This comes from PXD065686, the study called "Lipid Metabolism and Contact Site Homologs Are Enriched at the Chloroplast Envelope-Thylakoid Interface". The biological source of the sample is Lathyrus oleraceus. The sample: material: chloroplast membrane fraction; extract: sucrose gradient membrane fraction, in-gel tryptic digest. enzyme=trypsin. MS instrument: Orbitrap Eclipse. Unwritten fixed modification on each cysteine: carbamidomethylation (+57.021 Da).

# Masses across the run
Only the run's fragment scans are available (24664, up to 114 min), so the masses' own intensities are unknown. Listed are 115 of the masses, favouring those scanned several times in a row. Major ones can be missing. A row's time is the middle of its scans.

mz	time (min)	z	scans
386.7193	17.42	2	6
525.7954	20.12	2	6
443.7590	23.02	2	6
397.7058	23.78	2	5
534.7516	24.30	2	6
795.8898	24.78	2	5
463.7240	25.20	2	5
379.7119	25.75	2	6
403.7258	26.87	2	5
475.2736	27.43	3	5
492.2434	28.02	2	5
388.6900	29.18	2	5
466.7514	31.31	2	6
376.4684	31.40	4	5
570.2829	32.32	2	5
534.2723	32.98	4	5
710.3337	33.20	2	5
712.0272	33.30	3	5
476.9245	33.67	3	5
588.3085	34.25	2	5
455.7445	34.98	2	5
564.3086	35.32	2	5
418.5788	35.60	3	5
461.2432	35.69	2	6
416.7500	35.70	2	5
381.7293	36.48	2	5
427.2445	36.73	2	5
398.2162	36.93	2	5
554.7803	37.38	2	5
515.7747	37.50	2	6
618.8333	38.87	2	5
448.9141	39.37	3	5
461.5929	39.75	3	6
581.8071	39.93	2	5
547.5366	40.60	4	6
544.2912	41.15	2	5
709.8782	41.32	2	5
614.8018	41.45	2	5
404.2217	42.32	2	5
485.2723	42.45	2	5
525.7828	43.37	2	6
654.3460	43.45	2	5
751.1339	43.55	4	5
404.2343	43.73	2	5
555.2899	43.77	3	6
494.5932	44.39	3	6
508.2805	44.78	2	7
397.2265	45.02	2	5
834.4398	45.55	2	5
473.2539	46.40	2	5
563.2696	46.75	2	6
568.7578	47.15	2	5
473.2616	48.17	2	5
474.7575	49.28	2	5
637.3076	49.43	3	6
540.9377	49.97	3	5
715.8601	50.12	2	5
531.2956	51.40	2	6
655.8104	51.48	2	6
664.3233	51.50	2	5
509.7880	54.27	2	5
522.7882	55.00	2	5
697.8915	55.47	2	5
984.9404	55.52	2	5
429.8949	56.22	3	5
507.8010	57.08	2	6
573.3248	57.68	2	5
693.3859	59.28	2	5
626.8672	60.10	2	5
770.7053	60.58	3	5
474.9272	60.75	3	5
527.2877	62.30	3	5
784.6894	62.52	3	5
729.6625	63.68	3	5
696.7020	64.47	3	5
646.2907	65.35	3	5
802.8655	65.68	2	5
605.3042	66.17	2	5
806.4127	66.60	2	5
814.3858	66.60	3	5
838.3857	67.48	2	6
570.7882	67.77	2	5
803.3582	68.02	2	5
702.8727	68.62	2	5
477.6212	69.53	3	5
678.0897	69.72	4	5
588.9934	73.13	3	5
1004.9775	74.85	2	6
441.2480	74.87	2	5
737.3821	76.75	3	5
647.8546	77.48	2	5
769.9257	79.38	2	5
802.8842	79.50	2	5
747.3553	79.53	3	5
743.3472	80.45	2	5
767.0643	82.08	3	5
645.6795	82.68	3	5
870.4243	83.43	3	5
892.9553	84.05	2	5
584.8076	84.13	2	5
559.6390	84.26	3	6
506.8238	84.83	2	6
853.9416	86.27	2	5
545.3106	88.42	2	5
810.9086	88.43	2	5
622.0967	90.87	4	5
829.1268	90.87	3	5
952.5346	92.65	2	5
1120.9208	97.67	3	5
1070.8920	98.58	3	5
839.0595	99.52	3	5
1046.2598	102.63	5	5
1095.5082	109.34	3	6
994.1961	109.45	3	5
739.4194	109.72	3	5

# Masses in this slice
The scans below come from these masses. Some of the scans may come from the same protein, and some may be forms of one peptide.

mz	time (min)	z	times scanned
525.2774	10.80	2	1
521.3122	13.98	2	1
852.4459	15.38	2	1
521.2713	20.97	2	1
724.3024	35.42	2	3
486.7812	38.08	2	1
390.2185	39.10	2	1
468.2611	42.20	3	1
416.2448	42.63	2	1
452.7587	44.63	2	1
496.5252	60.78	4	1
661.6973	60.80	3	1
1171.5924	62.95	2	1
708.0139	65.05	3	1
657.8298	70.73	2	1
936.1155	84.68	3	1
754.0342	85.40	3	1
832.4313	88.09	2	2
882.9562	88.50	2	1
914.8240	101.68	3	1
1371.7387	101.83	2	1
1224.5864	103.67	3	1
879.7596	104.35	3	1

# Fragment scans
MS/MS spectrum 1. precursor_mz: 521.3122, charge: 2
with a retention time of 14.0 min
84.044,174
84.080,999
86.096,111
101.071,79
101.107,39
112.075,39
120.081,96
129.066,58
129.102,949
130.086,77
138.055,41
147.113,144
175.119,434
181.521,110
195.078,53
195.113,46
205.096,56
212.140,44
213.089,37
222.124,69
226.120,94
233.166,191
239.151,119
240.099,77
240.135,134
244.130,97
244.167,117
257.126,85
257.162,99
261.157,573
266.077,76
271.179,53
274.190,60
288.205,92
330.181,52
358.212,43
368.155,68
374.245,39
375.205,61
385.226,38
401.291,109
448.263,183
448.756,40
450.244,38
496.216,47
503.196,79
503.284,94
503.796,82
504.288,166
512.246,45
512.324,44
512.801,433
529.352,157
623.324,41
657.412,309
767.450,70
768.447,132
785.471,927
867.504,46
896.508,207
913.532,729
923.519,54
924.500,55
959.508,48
Likeliest peptide: KQQQQLLR (prob. 99%)
Fragment assignments:
m/z 84.080: K-NH3 immonium
m/z 785.471: y6
m/z 913.532: y7
m/z 175.119: y1
m/z 512.801: prec-NH3++
m/z 657.412: y5
m/z 896.508: y7-NH3
m/z 84.044: Q-NH3 immonium
m/z 529.352: y4
m/z 240.135: b2-NH3
m/z 768.447: y6-NH3
m/z 239.151: b2-H2O
m/z 86.096: L/I immonium
m/z 401.291: y3
m/z 257.162: b2
m/z 288.205: y2
m/z 257.126: internal-QQ
m/z 101.071: Q immonium
m/z 271.179: y2-NH3
m/z 867.504: b7
m/z 512.324: y4-NH3
m/z 623.324: b5-H2O
m/z 448.756: y7-NH3++
m/z 101.107: a1
m/z 385.226: b3

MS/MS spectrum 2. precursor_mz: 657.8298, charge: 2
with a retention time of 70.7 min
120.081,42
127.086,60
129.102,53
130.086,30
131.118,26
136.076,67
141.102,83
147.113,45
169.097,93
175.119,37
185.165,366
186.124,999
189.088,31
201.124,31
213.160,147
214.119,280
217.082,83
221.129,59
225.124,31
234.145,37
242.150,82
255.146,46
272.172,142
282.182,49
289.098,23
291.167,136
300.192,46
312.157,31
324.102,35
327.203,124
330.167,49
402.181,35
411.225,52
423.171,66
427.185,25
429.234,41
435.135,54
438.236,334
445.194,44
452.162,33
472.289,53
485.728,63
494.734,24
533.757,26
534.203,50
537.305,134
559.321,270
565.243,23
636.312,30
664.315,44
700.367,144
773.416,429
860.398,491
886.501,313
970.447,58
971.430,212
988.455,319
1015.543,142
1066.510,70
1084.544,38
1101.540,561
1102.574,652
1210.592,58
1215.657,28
Likeliest peptide: NVLQCYVFGSK (prob. 99%)
Fragment assignments:
m/z 186.124: a2
m/z 1101.540: y9
m/z 860.398: y7
m/z 438.236: y4
m/z 988.455: y8
m/z 214.119: b2
m/z 971.430: y8-NH3
m/z 700.367: y6
m/z 291.167: y3
m/z 537.305: y5
m/z 327.203: b3
m/z 242.150: internal-LQ
m/z 136.076: Y immonium
m/z 423.171: internal-CYV
m/z 485.728: y8-H2O++
m/z 970.447: y8-H2O
m/z 129.102: y1-H2O
m/z 147.113: y1
m/z 120.081: F immonium
m/z 234.145: y2
m/z 402.181: internal-LQC
m/z 324.102: internal-CY
m/z 452.162: internal-QCY
m/z 130.086: y1-NH3
m/z 494.734: y8++
m/z 289.098: internal-QC
m/z 565.243: internal-LQCY
Further peaks fit a co-eluting peptide: VLSELDVSSIPR (2+), giving y1 175.119, b2 213.160, y2 272.172, b3 300.192, b4 429.234, y4 472.289, y5 559.321, y7 773.416, y8 886.501, y9 1015.543, y10 1102.574, y11 1215.657

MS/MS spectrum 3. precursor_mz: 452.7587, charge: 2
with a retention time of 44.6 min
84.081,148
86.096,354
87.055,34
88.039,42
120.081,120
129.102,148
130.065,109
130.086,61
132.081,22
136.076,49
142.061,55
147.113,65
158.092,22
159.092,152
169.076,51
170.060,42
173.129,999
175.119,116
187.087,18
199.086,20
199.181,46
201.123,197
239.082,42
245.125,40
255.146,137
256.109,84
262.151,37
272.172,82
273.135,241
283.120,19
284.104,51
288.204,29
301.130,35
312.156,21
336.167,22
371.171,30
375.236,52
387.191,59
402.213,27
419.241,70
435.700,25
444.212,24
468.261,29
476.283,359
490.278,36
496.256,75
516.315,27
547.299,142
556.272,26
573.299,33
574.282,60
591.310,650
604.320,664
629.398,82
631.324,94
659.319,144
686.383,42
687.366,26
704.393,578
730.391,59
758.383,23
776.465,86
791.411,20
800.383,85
Likeliest peptide: SLLN(+0.98)TISR (prob. 99%)
Fragment assignments:
m/z 173.129: a2
m/z 591.310: y5
m/z 704.393: y6
m/z 476.283: y4
m/z 86.096: L/I immonium
m/z 201.123: b2
m/z 175.119: y1
m/z 574.282: y5-NH3
m/z 375.236: y3
m/z 686.383: y6-H2O
m/z 245.125: y2-NH3
m/z 262.151: y2
m/z 573.299: y5-H2O
m/z 687.366: y6-NH3
m/z 158.092: y1-NH3

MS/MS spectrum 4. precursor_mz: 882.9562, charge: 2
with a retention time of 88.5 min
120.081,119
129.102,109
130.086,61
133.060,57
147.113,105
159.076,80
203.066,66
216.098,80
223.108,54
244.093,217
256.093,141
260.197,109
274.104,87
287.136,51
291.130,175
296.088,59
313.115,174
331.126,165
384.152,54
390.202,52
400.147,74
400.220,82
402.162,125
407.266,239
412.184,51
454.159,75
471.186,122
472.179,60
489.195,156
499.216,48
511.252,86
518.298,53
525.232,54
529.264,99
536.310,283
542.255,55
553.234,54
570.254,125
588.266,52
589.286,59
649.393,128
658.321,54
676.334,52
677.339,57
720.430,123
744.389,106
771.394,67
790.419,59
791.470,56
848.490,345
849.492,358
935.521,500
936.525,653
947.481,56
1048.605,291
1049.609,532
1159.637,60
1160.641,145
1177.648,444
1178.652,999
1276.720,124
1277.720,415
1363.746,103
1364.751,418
Likeliest peptide: ASDQSVELSGAAIEFLK (prob. 99%)
Fragment assignments:
m/z 935.521: y9
m/z 1177.648: y11
m/z 849.492: y8 M+1
m/z 848.490: y8
m/z 1048.605: y10
m/z 536.310: y4
m/z 407.266: y3
m/z 244.093: internal-DQ
m/z 313.115: internal-SDQ-H2O
m/z 331.126: internal-SDQ
m/z 489.195: b5
m/z 256.093: b3-H2O
m/z 649.393: y5
m/z 570.254: b6-H2O
m/z 402.162: b4
m/z 1276.720: y12
m/z 720.430: y6
m/z 471.186: b5-H2O
m/z 120.081: F immonium
m/z 129.102: y1-H2O
m/z 260.197: y2
m/z 147.113: y1
m/z 1363.746: y13
m/z 274.104: b3
m/z 216.098: internal-QS
m/z 159.076: b2
m/z 203.066: internal-SD
m/z 130.086: y1-NH3
m/z 1159.637: y11-H2O
m/z 791.470: y7
m/z 384.152: b4-H2O
m/z 518.298: y4-H2O
m/z 588.266: b6
m/z 390.202: internal-IEF
m/z 287.136: internal-SGAA

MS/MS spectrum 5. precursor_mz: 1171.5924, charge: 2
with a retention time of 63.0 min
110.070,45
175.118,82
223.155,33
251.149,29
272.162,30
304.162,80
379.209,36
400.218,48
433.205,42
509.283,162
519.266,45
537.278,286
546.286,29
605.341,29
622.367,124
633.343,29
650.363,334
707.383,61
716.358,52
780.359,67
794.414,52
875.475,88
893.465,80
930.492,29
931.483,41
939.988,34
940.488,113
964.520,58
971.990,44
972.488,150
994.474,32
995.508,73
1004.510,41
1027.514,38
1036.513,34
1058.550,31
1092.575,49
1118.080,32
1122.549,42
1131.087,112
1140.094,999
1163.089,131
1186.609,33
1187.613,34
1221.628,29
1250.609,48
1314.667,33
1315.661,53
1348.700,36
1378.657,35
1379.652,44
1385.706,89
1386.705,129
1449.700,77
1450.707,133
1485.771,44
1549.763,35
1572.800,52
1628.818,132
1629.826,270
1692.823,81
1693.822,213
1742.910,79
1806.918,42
Likeliest peptide: TGIQHIGSVAQQQTLSM(+15.99)IEER (prob. 99%)
Fragment assignments:
m/z 650.363: b6
m/z 537.278: b5
m/z 509.283: a5
m/z 1450.707: y12 M+1
m/z 1628.818: y15-CH4SO
m/z 1163.089: prec-NH3++
m/z 1386.705: y12-CH4SO M+1
m/z 622.367: a6
m/z 1385.706: y12-CH4SO
m/z 875.475: b9-H2O
m/z 175.118: y1
m/z 1692.823: y15
m/z 304.162: y2
m/z 1449.700: y12
m/z 780.359: y6
m/z 707.383: b7
m/z 964.520: b10
m/z 794.414: b8
m/z 716.358: y6-CH4SO
m/z 1092.575: b11
m/z 1250.609: y10
m/z 400.218: b4
m/z 519.266: b5-H2O
m/z 110.070: H immonium
m/z 971.990: y17++
m/z 1379.652: y11 M+1
m/z 1122.549: y9
m/z 433.205: y3
m/z 1027.514: y18-NH3++
m/z 379.209: internal-IQH
m/z 1348.700: b13
m/z 1378.657: y11
m/z 939.988: y17-CH4SO++
m/z 1187.613: y10-CH4SO M+1
m/z 1314.667: y11-CH4SO
m/z 1186.609: y10-CH4SO
m/z 994.474: y8
m/z 1058.550: y9-CH4SO
m/z 272.162: b3
m/z 633.343: b6-NH3
m/z 546.286: y4
m/z 930.492: y8-CH4SO

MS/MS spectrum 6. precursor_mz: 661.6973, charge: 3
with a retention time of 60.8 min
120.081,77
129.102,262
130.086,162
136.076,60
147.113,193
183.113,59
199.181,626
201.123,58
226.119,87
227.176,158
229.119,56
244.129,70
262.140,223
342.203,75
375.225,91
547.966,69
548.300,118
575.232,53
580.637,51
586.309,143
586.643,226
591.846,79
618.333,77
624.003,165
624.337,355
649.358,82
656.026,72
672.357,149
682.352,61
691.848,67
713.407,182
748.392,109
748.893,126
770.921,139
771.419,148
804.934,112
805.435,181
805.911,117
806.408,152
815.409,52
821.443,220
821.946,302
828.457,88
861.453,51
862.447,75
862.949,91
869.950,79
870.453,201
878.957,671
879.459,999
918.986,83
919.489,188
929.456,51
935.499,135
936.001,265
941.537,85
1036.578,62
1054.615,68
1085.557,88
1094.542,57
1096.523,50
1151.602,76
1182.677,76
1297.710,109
Likeliest peptide: LLDTDKDQLLRPAEIDK (prob. 99%)
Fragment assignments:
m/z 879.459: y15++ M+1
m/z 878.957: y15++
m/z 199.181: a2
m/z 624.337: y16+++ M+1
m/z 821.946: y14++ M+1
m/z 936.001: y16++ M+1
m/z 129.102: y1-H2O
m/z 586.643: y15+++ M+1
m/z 262.140: y2
m/z 821.443: y14++
m/z 147.113: y1
m/z 713.407: y12++
m/z 805.435: b14++ M+1
m/z 624.003: y16+++
m/z 130.086: y1-NH3
m/z 227.176: b2
m/z 672.357: y6
m/z 771.419: y13++ M+1
m/z 586.309: y15+++
m/z 770.921: y13++
m/z 935.499: y16++
m/z 548.300: y14+++ M+1
m/z 804.934: b14++
m/z 1297.710: y11
m/z 375.225: y3
m/z 828.457: y7
m/z 941.537: y8
m/z 918.986: b16++
m/z 649.358: y11++
m/z 869.950: y15-H2O++
m/z 591.846: y10++
m/z 1182.677: y10
m/z 342.203: b3
m/z 656.026: prec-NH3+++
m/z 244.129: y2-H2O
m/z 547.966: y14+++
m/z 201.123: internal-LD-CO
m/z 229.119: internal-LD
m/z 929.456: b8

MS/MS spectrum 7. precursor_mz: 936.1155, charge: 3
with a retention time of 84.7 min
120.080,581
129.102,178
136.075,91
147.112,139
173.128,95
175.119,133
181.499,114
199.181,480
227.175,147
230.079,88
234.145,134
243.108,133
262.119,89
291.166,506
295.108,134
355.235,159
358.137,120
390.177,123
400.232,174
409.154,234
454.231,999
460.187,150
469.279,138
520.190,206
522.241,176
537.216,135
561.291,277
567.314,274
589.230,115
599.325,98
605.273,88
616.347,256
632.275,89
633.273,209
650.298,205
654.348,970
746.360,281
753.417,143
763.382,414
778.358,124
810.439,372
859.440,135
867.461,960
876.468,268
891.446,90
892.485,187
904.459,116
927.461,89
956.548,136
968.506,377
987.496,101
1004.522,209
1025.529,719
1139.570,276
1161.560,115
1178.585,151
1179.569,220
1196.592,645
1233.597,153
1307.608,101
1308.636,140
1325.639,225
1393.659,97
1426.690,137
Likeliest peptide: IIQNFM(+15.99)IQGGDFTEGNGTGGVSIYGSK (prob. 99%)
Fragment assignments:
m/z 454.231: y4
m/z 654.348: y6
m/z 867.461: y9
m/z 1025.529: y11
m/z 1196.592: y13
m/z 120.080: F immonium
m/z 291.166: y3
m/z 199.181: a2
m/z 763.382: b6
m/z 968.506: y10
m/z 810.439: y8
m/z 746.360: b6-NH3
m/z 561.291: y12-H2O++
m/z 1139.570: y12
m/z 567.314: y5
m/z 876.468: b7
m/z 616.347: b5
m/z 409.154: internal-NFM(+15.99)
m/z 1325.639: y14
m/z 1179.569: y13-NH3
m/z 1004.522: b8
m/z 129.102: y1-H2O
m/z 522.241: internal-NFM(+15.99)I
m/z 355.235: b3
m/z 1233.597: b11
m/z 1178.585: y13-H2O
m/z 227.175: b2
m/z 753.417: y7
m/z 147.112: y1
m/z 469.279: b4
m/z 1426.690: y15
m/z 859.440: b7-NH3
m/z 537.216: internal-QNFM(+15.99)
m/z 234.145: y2
m/z 243.108: internal-QN
m/z 390.177: internal-QNF
m/z 358.137: internal-QGGD
m/z 987.496: b8-NH3
m/z 599.325: b5-NH3
m/z 136.075: Y immonium
m/z 262.119: internal-NF
m/z 230.079: internal-GGD

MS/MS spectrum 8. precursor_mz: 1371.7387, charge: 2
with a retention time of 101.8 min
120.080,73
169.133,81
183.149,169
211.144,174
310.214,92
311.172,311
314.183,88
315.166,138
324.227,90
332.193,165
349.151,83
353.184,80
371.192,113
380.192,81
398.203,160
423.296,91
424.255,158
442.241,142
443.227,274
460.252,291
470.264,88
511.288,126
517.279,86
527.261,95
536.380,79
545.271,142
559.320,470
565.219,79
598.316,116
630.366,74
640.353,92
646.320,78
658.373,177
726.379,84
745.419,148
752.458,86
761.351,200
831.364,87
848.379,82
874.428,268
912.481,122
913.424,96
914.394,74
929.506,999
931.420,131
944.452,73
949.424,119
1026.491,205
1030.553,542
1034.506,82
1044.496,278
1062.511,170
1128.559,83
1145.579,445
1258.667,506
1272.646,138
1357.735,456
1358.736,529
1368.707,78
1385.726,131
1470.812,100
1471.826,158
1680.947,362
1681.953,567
Likeliest peptide: LPVNSFTDSTPLIVIDTPSSVVQQGK (prob. 99%)
Fragment assignments:
m/z 929.506: y9
m/z 1681.953: y16 M+1
m/z 1030.553: y10
m/z 1358.736: y13 M+1
m/z 1258.667: y12
m/z 559.320: y5
m/z 1357.735: y13
m/z 1145.579: y11
m/z 1680.947: y16
m/z 311.172: internal-PVN
m/z 460.252: y4
m/z 1044.496: b10-H2O
m/z 443.227: y4-NH3
m/z 874.428: b8
m/z 211.144: b2
m/z 1062.511: b10
m/z 183.149: a2
m/z 332.193: y3
m/z 398.203: internal-PVNS
m/z 1471.826: y14 M+1
m/z 424.255: b4
m/z 745.419: y7
m/z 545.271: internal-PVNSF
m/z 442.241: y4-H2O
m/z 1272.646: b12
m/z 315.166: y3-NH3
m/z 1385.726: b13
m/z 511.288: b5
m/z 912.481: y9-NH3
m/z 598.316: internal-PSSVVQ
m/z 371.192: internal-PSSV
m/z 1470.812: y14
m/z 310.214: b3
m/z 423.296: internal-PLIV
m/z 324.227: internal-PLI
m/z 470.264: internal-PSSVV
m/z 314.183: y3-H2O
m/z 349.151: internal-NSF
m/z 1128.559: y11-NH3
m/z 536.380: internal-PLIVI
m/z 646.320: internal-PVNSFT
m/z 1368.707: b13-NH3
m/z 120.080: F immonium

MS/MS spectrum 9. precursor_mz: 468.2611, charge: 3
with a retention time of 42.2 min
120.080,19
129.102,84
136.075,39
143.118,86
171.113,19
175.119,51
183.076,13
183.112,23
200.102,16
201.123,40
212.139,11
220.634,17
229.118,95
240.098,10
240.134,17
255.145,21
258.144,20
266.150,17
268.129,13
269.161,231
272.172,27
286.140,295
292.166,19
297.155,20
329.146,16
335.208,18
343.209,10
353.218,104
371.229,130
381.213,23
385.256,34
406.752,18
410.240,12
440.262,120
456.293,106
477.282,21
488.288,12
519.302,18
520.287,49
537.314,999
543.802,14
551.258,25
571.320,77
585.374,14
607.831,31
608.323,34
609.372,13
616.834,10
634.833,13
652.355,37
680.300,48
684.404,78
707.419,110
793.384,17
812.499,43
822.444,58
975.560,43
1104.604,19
Likeliest peptide: VAQEYKIDAPIR (prob. 98%)
Fragment assignments:
m/z 456.293: y4
m/z 143.118: a2
m/z 684.404: y6
m/z 571.320: y5
m/z 175.119: y1
m/z 975.560: y8
m/z 812.499: y7
m/z 136.075: Y immonium
m/z 652.355: y11++
m/z 608.323: y10-NH3++
m/z 385.256: y3
m/z 607.831: y10-H2O++
m/z 171.113: b2
m/z 1104.604: y9
m/z 406.752: y7++
m/z 329.146: internal-AQE
m/z 543.802: y9-H2O++
m/z 488.288: y8++
m/z 616.834: y10++

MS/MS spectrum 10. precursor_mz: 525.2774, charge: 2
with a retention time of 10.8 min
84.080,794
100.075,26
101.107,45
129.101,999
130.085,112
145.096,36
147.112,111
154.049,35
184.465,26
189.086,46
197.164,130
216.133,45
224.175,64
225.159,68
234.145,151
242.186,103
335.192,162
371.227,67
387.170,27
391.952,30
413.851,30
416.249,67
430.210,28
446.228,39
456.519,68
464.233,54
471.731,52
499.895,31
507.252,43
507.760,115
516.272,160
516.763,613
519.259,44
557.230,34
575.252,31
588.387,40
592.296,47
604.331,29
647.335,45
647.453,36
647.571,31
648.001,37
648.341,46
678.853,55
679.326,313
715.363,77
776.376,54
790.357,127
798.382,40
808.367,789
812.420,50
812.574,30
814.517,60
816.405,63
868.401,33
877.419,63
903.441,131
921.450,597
Likeliest peptide: KLESQETSK (prob. 99%)
Fragment assignments:
m/z 129.101: y1-H2O
m/z 84.080: K-NH3 immonium
m/z 808.367: y7
m/z 516.763: prec-NH3++
m/z 921.450: y8
m/z 679.326: y6
m/z 335.192: y3
m/z 516.272: prec-H2O++
m/z 234.145: y2
m/z 903.441: b8
m/z 790.357: y7-H2O
m/z 130.085: y1-NH3
m/z 147.112: y1
m/z 242.186: b2
m/z 715.363: b6
m/z 225.159: b2-NH3
m/z 371.227: b3
m/z 224.175: b2-H2O
m/z 816.405: b7
m/z 464.233: y4
m/z 592.296: y5
m/z 189.086: internal-TS
m/z 216.133: y2-H2O
m/z 101.107: a1
m/z 446.228: y4-H2O

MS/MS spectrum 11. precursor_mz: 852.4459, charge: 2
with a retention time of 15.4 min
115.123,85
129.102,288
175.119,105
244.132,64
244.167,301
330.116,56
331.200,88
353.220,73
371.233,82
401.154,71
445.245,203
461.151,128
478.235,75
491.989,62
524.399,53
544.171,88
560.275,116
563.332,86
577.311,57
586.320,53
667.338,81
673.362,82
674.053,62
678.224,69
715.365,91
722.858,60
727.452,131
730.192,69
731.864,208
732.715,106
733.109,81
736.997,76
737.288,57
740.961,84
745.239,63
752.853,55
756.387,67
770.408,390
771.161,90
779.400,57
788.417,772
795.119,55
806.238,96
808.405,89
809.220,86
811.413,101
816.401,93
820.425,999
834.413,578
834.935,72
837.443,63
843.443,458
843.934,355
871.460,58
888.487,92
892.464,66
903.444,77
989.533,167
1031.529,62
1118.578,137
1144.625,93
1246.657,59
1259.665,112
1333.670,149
Compared with scan 10, this peptide measures about 654.34 Da heavier. Recurring here: scan 10's b3, b6, b7 and b8. Shifted by that mass: scan 10's y2 to 888.487 (y8 here), y3 to 989.533 (y9 here), y4 to 1118.578 (y10 here), y5 to 1246.657 (y11 here), y6 to 1333.670 (y12 here).
Likeliest peptide: KLESQETSKLDNSPK (prob. 99%)
Fragment assignments:
m/z 788.417: y14++
m/z 843.443: prec-H2O++
m/z 843.934: prec-NH3++
m/z 244.167: y2
m/z 129.102: y1-H2O
m/z 731.864: y13++
m/z 445.245: y4
m/z 989.533: y9
m/z 1333.670: y12
m/z 1118.578: y10
m/z 560.275: y5
m/z 1259.665: b11
m/z 1144.625: b10
m/z 816.401: b7
m/z 888.487: y8
m/z 715.365: b6
m/z 331.200: y3
m/z 371.233: b3
m/z 673.362: y6
m/z 667.338: y12++
m/z 903.444: b8
m/z 353.220: b3-H2O
m/z 1031.529: b9
m/z 722.858: y13-H2O++
m/z 1246.657: y11
m/z 871.460: y8-NH3
m/z 779.400: b14++
m/z 586.320: b5

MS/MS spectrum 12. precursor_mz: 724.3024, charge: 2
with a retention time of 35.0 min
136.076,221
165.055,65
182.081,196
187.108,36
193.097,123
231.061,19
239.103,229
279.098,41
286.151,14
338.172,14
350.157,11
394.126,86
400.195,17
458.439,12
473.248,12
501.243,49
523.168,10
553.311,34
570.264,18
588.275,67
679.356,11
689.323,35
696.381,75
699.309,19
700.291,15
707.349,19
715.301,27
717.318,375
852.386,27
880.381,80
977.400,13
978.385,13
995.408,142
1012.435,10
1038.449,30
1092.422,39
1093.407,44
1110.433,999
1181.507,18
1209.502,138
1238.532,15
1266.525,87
Likeliest peptide: RENTSEYDDVGY (prob. 99%)
Fragment assignments:
m/z 1110.433: b9
m/z 717.318: b6
m/z 239.103: y2
m/z 136.076: Y immonium
m/z 182.081: y1
m/z 995.408: b8
m/z 1209.502: b10
m/z 1266.525: b11
m/z 394.126: internal-YDD
m/z 880.381: b7
m/z 588.275: b5
m/z 501.243: b4
m/z 1093.407: b9-NH3
m/z 279.098: internal-YD
m/z 1092.422: b9-H2O
m/z 689.323: a6
m/z 715.301: prec-H2O++
m/z 852.386: a7
m/z 231.061: internal-DD
m/z 699.309: b6-H2O
m/z 570.264: b5-H2O
m/z 1181.507: a10
m/z 400.195: b3
m/z 700.291: b6-NH3
m/z 1238.532: a11
m/z 338.172: y3
m/z 286.151: b2
m/z 977.400: b8-H2O
m/z 978.385: b8-NH3
m/z 473.248: a4
m/z 350.157: b6-H2O++
m/z 523.168: internal-EYDD

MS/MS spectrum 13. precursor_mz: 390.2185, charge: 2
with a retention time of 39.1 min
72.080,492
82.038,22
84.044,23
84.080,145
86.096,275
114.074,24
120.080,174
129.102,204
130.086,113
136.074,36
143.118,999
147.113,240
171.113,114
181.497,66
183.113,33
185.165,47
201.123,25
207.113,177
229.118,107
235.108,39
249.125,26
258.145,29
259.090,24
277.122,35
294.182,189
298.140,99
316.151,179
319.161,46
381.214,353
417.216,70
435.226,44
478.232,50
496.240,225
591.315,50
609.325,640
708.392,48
Likeliest peptide: AVLDSFK (prob. 99%)
Fragment assignments:
m/z 143.118: a2
m/z 609.325: y5
m/z 72.080: V immonium
m/z 381.214: y3
m/z 86.096: L/I immonium
m/z 147.113: y1
m/z 496.240: y4
m/z 129.102: y1-H2O
m/z 294.182: y2
m/z 316.151: internal-LDS
m/z 207.113: internal-SF-CO
m/z 120.080: F immonium
m/z 84.080: K-NH3 immonium
m/z 171.113: b2
m/z 130.086: y1-NH3
m/z 229.118: internal-LD
m/z 298.140: internal-LDS-H2O
m/z 478.232: y4-H2O
m/z 591.315: y5-H2O
m/z 708.392: y6
m/z 235.108: internal-SF
m/z 201.123: internal-LD-CO

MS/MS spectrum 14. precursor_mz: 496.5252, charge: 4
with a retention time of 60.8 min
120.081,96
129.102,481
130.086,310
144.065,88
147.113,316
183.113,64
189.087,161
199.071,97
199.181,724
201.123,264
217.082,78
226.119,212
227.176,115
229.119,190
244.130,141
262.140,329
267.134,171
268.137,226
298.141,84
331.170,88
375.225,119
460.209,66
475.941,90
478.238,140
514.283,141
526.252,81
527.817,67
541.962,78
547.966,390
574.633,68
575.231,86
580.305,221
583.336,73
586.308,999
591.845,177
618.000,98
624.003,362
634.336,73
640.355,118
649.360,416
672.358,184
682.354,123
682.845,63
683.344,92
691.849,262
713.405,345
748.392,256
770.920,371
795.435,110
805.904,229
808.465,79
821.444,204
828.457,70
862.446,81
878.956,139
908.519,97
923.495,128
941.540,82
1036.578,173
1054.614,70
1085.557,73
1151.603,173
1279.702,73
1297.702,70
Same neutral mass as scan 6, in a different charge state and at about the same time. The peaks in common include scan 6's y11++, y12++, y13++, y14++, y14+++, y15++, y15+++ and y16+++.
Likeliest peptide: LLDTDKDQLLRPAEIDK (prob. 99%)
Fragment assignments:
m/z 586.308: y15+++
m/z 199.181: a2
m/z 129.102: y1-H2O
m/z 649.360: y11++
m/z 547.966: y14+++
m/z 770.920: y13++
m/z 624.003: y16+++
m/z 713.405: y12++
m/z 262.140: y2
m/z 147.113: y1
m/z 130.086: y1-NH3
m/z 201.123: internal-LD-CO
m/z 821.444: y14++
m/z 229.119: internal-LD
m/z 672.358: y6
m/z 591.845: y10++
m/z 189.087: internal-DT-CO
m/z 514.283: y13+++
m/z 244.130: y2-H2O
m/z 878.956: y15++
m/z 375.225: y3
m/z 640.355: y11-H2O++
m/z 227.176: b2
m/z 199.071: internal-DT-H2O
m/z 475.941: y12+++
m/z 298.141: internal-PAE
m/z 941.540: y8
m/z 526.252: internal-PAEID
m/z 217.082: internal-DT
m/z 583.336: y10-NH3++
m/z 1279.702: y11-H2O
m/z 828.457: y7
m/z 1297.702: y11
m/z 527.817: y9++

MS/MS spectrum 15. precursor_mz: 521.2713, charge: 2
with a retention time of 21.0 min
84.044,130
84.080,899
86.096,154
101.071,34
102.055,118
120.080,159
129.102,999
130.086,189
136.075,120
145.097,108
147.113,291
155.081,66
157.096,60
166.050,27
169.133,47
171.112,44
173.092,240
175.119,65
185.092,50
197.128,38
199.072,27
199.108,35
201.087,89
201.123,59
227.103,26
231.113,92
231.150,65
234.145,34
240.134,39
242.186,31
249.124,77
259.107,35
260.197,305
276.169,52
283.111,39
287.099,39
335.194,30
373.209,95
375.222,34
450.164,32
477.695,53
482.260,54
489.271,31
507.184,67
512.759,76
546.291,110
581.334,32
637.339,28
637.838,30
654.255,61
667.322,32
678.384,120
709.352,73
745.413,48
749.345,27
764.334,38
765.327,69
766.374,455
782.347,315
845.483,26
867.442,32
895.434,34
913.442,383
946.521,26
Likeliest peptide: KFGYGNDLK (prob. 99%)
Fragment assignments:
m/z 129.102: y1-H2O
m/z 84.080: K-NH3 immonium
m/z 766.374: y7
m/z 913.442: y8
m/z 782.347: b7
m/z 260.197: y2
m/z 147.113: y1
m/z 130.086: y1-NH3
m/z 120.080: F immonium
m/z 86.096: L/I immonium
m/z 136.075: Y immonium
m/z 546.291: y5
m/z 512.759: prec-NH3++
m/z 709.352: y6
m/z 765.327: b7-NH3
m/z 276.169: b2
m/z 287.099: internal-GND
m/z 764.334: b7-H2O
m/z 895.434: b8
m/z 375.222: y3
m/z 867.442: a8
m/z 450.164: internal-YGND
m/z 667.322: b6
m/z 489.271: y4
m/z 242.186: y2-H2O
m/z 749.345: y7-NH3

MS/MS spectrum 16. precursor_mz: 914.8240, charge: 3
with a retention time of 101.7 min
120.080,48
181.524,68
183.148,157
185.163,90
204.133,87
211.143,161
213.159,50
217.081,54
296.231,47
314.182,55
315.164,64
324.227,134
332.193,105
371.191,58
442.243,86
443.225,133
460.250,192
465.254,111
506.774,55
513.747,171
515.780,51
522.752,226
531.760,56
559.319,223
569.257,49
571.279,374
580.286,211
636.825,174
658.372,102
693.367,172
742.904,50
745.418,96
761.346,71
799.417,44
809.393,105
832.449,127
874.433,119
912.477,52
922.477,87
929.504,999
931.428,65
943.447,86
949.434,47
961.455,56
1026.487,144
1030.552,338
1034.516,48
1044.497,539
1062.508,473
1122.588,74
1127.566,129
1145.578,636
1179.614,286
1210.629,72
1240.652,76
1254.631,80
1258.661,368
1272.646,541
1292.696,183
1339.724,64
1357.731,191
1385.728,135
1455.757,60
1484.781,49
The same neutral mass as scan 8, at another charge and at about the same time. Recurring here: scan 8's y4, y5, y7, y9, y10, y11, y12 and y13.
Likeliest peptide: LPVNSFTDSTPLIVIDTPSSVVQQGK (prob. 95%)
Fragment assignments:
m/z 929.504: y9
m/z 1145.578: y11
m/z 1272.646: b12
m/z 1044.497: b10-H2O
m/z 1062.508: b10
m/z 1258.661: y12
m/z 1030.552: y10
m/z 559.319: y5
m/z 460.250: y4
m/z 1357.731: y13
m/z 211.143: b2
m/z 183.148: a2
m/z 1385.728: b13
m/z 324.227: internal-PLI
m/z 443.225: y4-NH3
m/z 1127.566: y11-H2O
m/z 832.449: y8
m/z 874.433: b8
m/z 465.254: y9++
m/z 332.193: y3
m/z 745.418: y7
m/z 185.163: internal-IV-CO
m/z 204.133: y2
m/z 442.243: y4-H2O
m/z 943.447: b9-H2O
m/z 1254.631: b12-H2O
m/z 1240.652: y12-H2O
m/z 315.164: y3-NH3
m/z 1339.724: y13-H2O
m/z 371.191: internal-PSSV
m/z 961.455: b9
m/z 506.774: y10-H2O++
m/z 314.182: y3-H2O
m/z 217.081: internal-TD
m/z 912.477: y9-NH3
m/z 515.780: y10++
m/z 213.159: internal-IV
m/z 120.080: F immonium
m/z 1034.516: a10
Further peaks fit a co-eluting peptide: TGNTYLGSLLWVDYAR (2+), giving y6 809.393, y7 922.477, y9 1122.588, y10 1179.614, y11 1292.696, y12 1455.757

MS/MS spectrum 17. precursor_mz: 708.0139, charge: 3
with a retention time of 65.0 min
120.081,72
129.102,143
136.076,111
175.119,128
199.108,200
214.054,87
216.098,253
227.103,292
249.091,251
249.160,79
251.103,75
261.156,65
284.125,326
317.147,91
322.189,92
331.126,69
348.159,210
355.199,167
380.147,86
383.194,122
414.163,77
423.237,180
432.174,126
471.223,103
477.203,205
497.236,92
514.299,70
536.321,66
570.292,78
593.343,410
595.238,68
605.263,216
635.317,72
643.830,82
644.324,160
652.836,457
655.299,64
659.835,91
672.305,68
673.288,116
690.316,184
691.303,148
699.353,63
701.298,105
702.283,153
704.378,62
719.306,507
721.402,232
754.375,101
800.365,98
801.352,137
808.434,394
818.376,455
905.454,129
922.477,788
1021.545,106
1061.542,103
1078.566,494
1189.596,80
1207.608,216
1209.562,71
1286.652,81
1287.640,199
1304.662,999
Likeliest peptide: TM(+15.99)VEQNVPEGVNSQGLTFR (prob. 99%)
Fragment assignments:
m/z 1304.662: y12
m/z 922.477: y8
m/z 719.306: b6
m/z 1078.566: y10
m/z 652.836: y12++
m/z 818.376: b7
m/z 593.343: y5
m/z 808.434: y7
m/z 284.125: internal-PEG
m/z 227.103: internal-PE
m/z 216.098: internal-SQ
m/z 249.091: b2
m/z 721.402: y6
m/z 605.263: b5
m/z 1207.608: y11
m/z 348.159: b3
m/z 477.203: b4
m/z 199.108: internal-PE-CO
m/z 1287.640: y12-NH3
m/z 423.237: y3
m/z 644.324: y12-NH3++
m/z 702.283: b6-NH3
m/z 801.352: b7-NH3
m/z 905.454: y8-NH3
m/z 175.119: y1
m/z 383.194: internal-VPEG
m/z 1021.545: y9
m/z 701.298: b6-H2O
m/z 1061.542: y10-NH3
m/z 471.223: internal-VEQN
m/z 754.375: b7-CH4SO
m/z 800.365: b7-H2O
m/z 322.189: y2
m/z 497.236: internal-PEGVN
m/z 643.830: y12-H2O++
m/z 1286.652: y12-H2O
m/z 1189.596: y11-H2O
m/z 120.081: F immonium
m/z 536.321: y4
m/z 704.378: y6-NH3

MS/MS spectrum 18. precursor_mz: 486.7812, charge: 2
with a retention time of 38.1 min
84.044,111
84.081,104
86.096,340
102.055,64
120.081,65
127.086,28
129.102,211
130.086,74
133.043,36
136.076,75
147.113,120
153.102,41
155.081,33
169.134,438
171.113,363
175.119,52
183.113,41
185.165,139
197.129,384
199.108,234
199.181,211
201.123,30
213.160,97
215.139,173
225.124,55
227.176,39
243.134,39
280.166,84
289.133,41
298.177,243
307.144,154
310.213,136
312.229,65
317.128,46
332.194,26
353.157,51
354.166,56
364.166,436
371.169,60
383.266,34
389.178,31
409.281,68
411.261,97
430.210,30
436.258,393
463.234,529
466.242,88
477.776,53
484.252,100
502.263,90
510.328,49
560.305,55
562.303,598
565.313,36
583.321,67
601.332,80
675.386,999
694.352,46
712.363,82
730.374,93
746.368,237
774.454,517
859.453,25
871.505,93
Likeliest peptide: TPVLVVGCK (prob. 99%)
Fragment assignments:
m/z 675.386: y6
m/z 562.303: y5
m/z 463.234: y4
m/z 774.454: y7
m/z 169.134: internal-PV-CO
m/z 364.166: y3
m/z 436.258: y8++
m/z 197.129: internal-PV
m/z 171.113: a2
m/z 86.096: L/I immonium
m/z 298.177: b3
m/z 199.108: b2
m/z 129.102: y1-H2O
m/z 307.144: y2
m/z 185.165: internal-VL-CO
m/z 310.213: internal-PVL
m/z 147.113: y1
m/z 84.081: K-NH3 immonium
m/z 411.261: b4
m/z 213.160: internal-VL
m/z 871.505: y8
m/z 280.166: b3-H2O
m/z 130.086: y1-NH3
m/z 409.281: internal-PVLV
m/z 312.229: internal-VLV
m/z 477.776: prec-H2O++
m/z 510.328: b5
m/z 317.128: internal-VGC
m/z 289.133: y2-H2O
m/z 133.043: C(cam) immonium
m/z 383.266: a4

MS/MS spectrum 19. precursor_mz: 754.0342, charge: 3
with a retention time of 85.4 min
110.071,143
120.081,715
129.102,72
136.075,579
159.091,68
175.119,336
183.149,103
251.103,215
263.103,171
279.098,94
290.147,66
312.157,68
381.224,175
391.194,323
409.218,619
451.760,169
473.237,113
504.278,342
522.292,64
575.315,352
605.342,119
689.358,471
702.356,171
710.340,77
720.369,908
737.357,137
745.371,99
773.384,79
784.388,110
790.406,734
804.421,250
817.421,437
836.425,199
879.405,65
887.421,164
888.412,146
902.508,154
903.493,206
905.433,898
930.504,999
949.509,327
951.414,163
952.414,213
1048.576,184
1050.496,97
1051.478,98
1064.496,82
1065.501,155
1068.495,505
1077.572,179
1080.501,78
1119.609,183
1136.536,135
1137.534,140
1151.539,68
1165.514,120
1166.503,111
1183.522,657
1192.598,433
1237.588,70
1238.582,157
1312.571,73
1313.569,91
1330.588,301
Likeliest peptide: SALHPVDPLFDYDTNALTDR (prob. 99%)
Fragment assignments:
m/z 930.504: b9
m/z 720.369: b7
m/z 905.433: y8
m/z 790.406: y7
m/z 120.081: F immonium
m/z 1183.522: y10
m/z 409.218: b4
m/z 136.075: Y immonium
m/z 1068.495: y9
m/z 689.358: y6
m/z 817.421: b8
m/z 1192.598: b11
m/z 575.315: y5
m/z 504.278: y4
m/z 175.119: y1
m/z 391.194: y3
m/z 1330.588: y11
m/z 251.103: internal-DY-CO
m/z 1077.572: b10
m/z 381.224: a4
m/z 263.103: internal-FD
m/z 702.356: b7-H2O
m/z 887.421: y8-H2O
m/z 902.508: a9
m/z 888.412: y8-NH3
m/z 110.071: H immonium
m/z 1165.514: y10-H2O
m/z 605.342: b6
m/z 473.237: internal-DPLF
m/z 1166.503: y10-NH3
m/z 1051.478: y9-NH3
m/z 279.098: internal-DY
m/z 1313.569: y11-NH3
m/z 773.384: y7-NH3
m/z 1312.571: y11-H2O
m/z 312.157: internal-PVD
m/z 290.147: y2
m/z 522.292: internal-PVDPL

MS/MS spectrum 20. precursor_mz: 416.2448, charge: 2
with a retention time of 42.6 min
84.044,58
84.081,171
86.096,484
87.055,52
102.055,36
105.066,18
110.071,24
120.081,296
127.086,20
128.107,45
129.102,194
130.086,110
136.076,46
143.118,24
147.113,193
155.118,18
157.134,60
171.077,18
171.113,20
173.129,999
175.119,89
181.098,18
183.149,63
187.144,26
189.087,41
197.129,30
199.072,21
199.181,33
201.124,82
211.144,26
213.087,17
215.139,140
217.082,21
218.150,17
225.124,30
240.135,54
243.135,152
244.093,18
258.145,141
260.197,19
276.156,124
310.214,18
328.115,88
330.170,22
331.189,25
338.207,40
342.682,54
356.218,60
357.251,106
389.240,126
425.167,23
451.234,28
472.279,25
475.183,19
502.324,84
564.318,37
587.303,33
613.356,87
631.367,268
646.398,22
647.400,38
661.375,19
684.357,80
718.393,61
Likeliest peptide: SIELLEK (prob. 98%)
Fragment assignments:
m/z 173.129: a2
m/z 86.096: L/I immonium
m/z 631.367: y5
m/z 129.102: y1-H2O
m/z 147.113: y1
m/z 84.081: K-NH3 immonium
m/z 243.135: internal-IE
m/z 258.145: y2-H2O
m/z 215.139: internal-IE-CO
m/z 389.240: y3
m/z 276.156: y2
m/z 130.086: y1-NH3
m/z 613.356: y5-H2O
m/z 502.324: y4
m/z 201.124: b2
m/z 356.218: internal-IEL
m/z 84.044: E-H2O immonium
m/z 338.207: internal-IEL-H2O
m/z 102.055: E immonium
m/z 225.124: internal-IE-H2O
m/z 330.170: b3

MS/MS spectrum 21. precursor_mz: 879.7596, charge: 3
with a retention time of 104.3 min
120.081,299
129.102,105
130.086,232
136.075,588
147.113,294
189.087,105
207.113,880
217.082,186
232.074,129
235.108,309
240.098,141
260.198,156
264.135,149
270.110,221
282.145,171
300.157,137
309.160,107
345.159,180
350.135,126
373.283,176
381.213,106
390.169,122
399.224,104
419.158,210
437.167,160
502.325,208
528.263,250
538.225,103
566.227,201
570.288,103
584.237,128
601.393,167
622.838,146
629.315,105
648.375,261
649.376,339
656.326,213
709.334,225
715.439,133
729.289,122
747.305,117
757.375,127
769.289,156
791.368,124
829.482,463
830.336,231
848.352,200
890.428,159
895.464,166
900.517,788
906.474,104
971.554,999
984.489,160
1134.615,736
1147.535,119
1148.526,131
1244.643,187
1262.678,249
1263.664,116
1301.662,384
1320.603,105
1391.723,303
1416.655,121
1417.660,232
Likeliest peptide: SFSDFYTPTTVEQYAANNVELIK (prob. 99%)
Fragment assignments:
m/z 971.554: y9
m/z 207.113: a2
m/z 900.517: y8
m/z 1134.615: y10
m/z 136.075: Y immonium
m/z 829.482: y7
m/z 235.108: b2
m/z 1391.723: y12
m/z 120.081: F immonium
m/z 147.113: y1
m/z 1262.678: y11
m/z 130.086: y1-NH3
m/z 830.336: b7-H2O
m/z 656.326: internal-PTTVEQ
m/z 419.158: b4-H2O
m/z 502.325: y4
m/z 566.227: b5-H2O
m/z 848.352: b7
m/z 373.283: y3
m/z 282.145: internal-TPT-H2O
m/z 601.393: y5
m/z 895.464: y16++
m/z 437.167: b4
m/z 260.198: y2
m/z 622.838: y11-H2O++
m/z 300.157: internal-TPT
m/z 715.439: y6
m/z 584.237: b5
m/z 350.135: internal-FSD
m/z 729.289: b6-H2O
m/z 747.305: b6
m/z 129.102: y1-H2O
m/z 399.224: internal-PTTV

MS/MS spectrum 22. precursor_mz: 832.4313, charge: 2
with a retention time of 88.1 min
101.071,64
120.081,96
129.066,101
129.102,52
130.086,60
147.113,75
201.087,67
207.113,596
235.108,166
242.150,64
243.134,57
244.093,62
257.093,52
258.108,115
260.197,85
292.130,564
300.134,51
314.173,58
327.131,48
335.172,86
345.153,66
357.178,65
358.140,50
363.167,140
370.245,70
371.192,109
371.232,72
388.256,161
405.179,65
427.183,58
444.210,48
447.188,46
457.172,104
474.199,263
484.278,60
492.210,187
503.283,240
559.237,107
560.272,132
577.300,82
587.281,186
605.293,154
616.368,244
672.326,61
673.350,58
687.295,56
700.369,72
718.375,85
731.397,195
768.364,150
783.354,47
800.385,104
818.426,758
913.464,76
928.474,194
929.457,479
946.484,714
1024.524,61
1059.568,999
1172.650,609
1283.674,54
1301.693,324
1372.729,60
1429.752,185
Likeliest peptide: SFGAELLQSDIDQIK (prob. 99%)
Fragment assignments:
m/z 1059.568: y9
m/z 818.426: y7
m/z 946.484: y8
m/z 1172.650: y10
m/z 207.113: a2
m/z 292.130: b3
m/z 929.457: y8-NH3
m/z 1301.693: y11
m/z 474.199: b5-H2O
m/z 616.368: y5
m/z 503.283: y4
m/z 731.397: y6
m/z 928.474: y8-H2O
m/z 492.210: b5
m/z 587.281: b6-H2O
m/z 1429.752: y13
m/z 235.108: b2
m/z 388.256: y3
m/z 605.293: b6
m/z 363.167: b4
m/z 258.108: internal-GAE
m/z 371.192: internal-GAEL
m/z 129.066: internal-GA
m/z 120.081: F immonium
m/z 335.172: a4
m/z 718.375: b7
m/z 260.197: y2
m/z 577.300: a6
m/z 147.113: y1
m/z 371.232: y3-NH3
m/z 700.369: b7-H2O
m/z 370.245: y3-H2O
m/z 201.087: internal-AE
m/z 345.153: b4-H2O
m/z 357.178: internal-IDQ
m/z 405.179: internal-FGAE
m/z 101.071: Q immonium
m/z 242.150: internal-LQ
m/z 244.093: internal-DQ
m/z 1372.729: y12
m/z 484.278: internal-ELLQ
m/z 130.086: y1-NH3
m/z 314.173: internal-AEL
m/z 243.134: internal-EL
m/z 1283.674: y11-H2O
m/z 129.102: y1-H2O
m/z 444.210: internal-LQSD

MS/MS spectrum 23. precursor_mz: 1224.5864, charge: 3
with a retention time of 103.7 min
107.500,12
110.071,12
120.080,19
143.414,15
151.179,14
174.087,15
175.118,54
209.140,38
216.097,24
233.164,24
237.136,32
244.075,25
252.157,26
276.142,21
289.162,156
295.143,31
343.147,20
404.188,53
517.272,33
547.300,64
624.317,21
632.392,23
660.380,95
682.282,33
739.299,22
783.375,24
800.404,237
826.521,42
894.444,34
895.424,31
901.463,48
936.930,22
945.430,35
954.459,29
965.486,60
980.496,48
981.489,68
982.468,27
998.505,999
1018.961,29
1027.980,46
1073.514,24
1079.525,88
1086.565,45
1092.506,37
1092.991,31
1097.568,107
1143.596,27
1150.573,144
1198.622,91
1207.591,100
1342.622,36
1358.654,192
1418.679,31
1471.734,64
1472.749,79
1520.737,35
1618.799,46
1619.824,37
Likeliest peptide: HVGPGVLSM(+15.99)ANAGPNTN(+0.98)GSQFFICTVPTPWLDNR (prob. 75%); alternatively another sequence or form (prob. 25%)
Fragment assignments:
m/z 998.505: y8
m/z 800.404: y6
m/z 1358.654: y11
m/z 289.162: y2
m/z 1150.573: b12
m/z 1097.568: y9
m/z 1207.591: b13
m/z 660.380: b7
m/z 1198.622: y10
m/z 1079.525: b11
m/z 1472.749: y12 M+1
m/z 981.489: y8-NH3
m/z 1471.734: y12
m/z 547.300: b6
m/z 965.486: b10
m/z 175.118: y1
m/z 404.188: y3
m/z 980.496: y8-H2O
m/z 901.463: y7
m/z 1618.799: y13
m/z 1086.565: b12-CH4SO
m/z 209.140: a2
m/z 1092.506: b22-NH3++
m/z 945.430: b20-NH3++
m/z 894.444: b9
m/z 517.272: y4
m/z 237.136: b2
m/z 295.143: internal-FF
m/z 1418.679: b15
m/z 1018.961: b21-NH3++
m/z 1143.596: b13-CH4SO
m/z 982.468: y16-NH3++
m/z 216.097: internal-NT
m/z 783.375: y6-NH3
m/z 276.142: b3-H2O
m/z 120.080: F immonium
m/z 110.071: H immonium

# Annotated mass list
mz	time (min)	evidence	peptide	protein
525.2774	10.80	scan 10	KLESQETSK	Peptidyl-prolyl cis-trans isomerase (A0A9D4WB51)
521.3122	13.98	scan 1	KQQQQLLR	Mitochondrial Rho GTPase (A0A9D4W4X0)
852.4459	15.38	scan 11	KLESQETSKLDNSPK	Peptidyl-prolyl cis-trans isomerase (A0A9D4WB51)
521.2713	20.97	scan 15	KFGYGNDLK	Mitochondrial Rho GTPase (A0A9D4W4X0)
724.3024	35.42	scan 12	RENTSEYDDVGY	Uncharacterized protein (A0A9D4ZW25)
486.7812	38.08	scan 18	TPVLVVGCK	Mitochondrial Rho GTPase (A0A9D4W4X0)
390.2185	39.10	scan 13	AVLDSFK	Mitochondrial Rho GTPase (A0A9D4W4X0)
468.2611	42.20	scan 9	VAQEYKIDAPIR	Mitochondrial Rho GTPase (A0A9D4W4X0)
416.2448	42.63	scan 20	SIELLEK	Mitochondrial Rho GTPase (A0A9D4W4X0)
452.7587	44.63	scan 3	SLLN(+0.98)TISR	Uncharacterized protein (A0A9D4ZW25)
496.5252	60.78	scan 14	LLDTDKDQLLRPAEIDK	Mitochondrial Rho GTPase (A0A9D4W4X0)
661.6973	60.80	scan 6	LLDTDKDQLLRPAEIDK	Mitochondrial Rho GTPase (A0A9D4W4X0)
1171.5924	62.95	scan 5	TGIQHIGSVAQQQTLSM(+15.99)IEER	Uncharacterized protein (A0A9D4ZW25)
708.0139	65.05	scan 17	TM(+15.99)VEQNVPEGVNSQGLTFR	Mitochondrial Rho GTPase (A0A9D4W4X0)
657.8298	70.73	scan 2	NVLQCYVFGSK	Mitochondrial Rho GTPase (A0A9D4W4X0)
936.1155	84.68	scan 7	IIQNFM(+15.99)IQGGDFTEGNGTGGVSIYGSK	Peptidyl-prolyl cis-trans isomerase (A0A9D4WB51)
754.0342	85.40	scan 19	SALHPVDPLFDYDTNALTDR	Mitochondrial Rho GTPase (A0A9D4W4X0)
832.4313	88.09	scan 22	SFGAELLQSDIDQIK	Mitochondrial Rho GTPase (A0A9D4W4X0)
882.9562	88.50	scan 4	ASDQSVELSGAAIEFLK	Mitochondrial Rho GTPase (A0A9D4W4X0)
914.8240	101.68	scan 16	LPVNSFTDSTPLIVIDTPSSVVQQGK	Mitochondrial Rho GTPase (A0A9D4W4X0)
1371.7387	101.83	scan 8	LPVNSFTDSTPLIVIDTPSSVVQQGK	Mitochondrial Rho GTPase (A0A9D4W4X0)
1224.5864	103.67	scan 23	HVGPGVLSM(+15.99)ANAGPNTN(+0.98)GSQFFICTVPTPWLDNR (uncertain)	Peptidyl-prolyl cis-trans isomerase (A0A9D4WB51), if the peptide is right
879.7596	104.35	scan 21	SFSDFYTPTTVEQYAANNVELIK	Mitochondrial Rho GTPase (A0A9D4W4X0)

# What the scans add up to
- Scans 1, 2, 4, 6, 8, 9, 13, 14, 15, 16, 17, 18, 19, 20, 21 and 22: 14 peptides of Mitochondrial Rho GTPase (KIW84_061693, A0A9D4W4X0). These scans cover residues 51-76, 117-125, 175-194, 226-259, 283-291, 303-319, 324-340, 422-432, 447-469, 516-522, 551-569 and 605-612 of its 640 residues.
- Scans 3, 5 and 12: 3 peptides of Uncharacterized protein (KIW84_073813, A0A9D4ZW25). These scans cover residues 189-209 and 238-257 of its 257 residues.
- Scans 7, 10 and 11: 3 peptides of Peptidyl-prolyl cis-trans isomerase (KIW84_064279, A0A9D4WB51). These scans cover residues 133-159 and 218-232 of its 247 residues. Scan 23 may belong here too.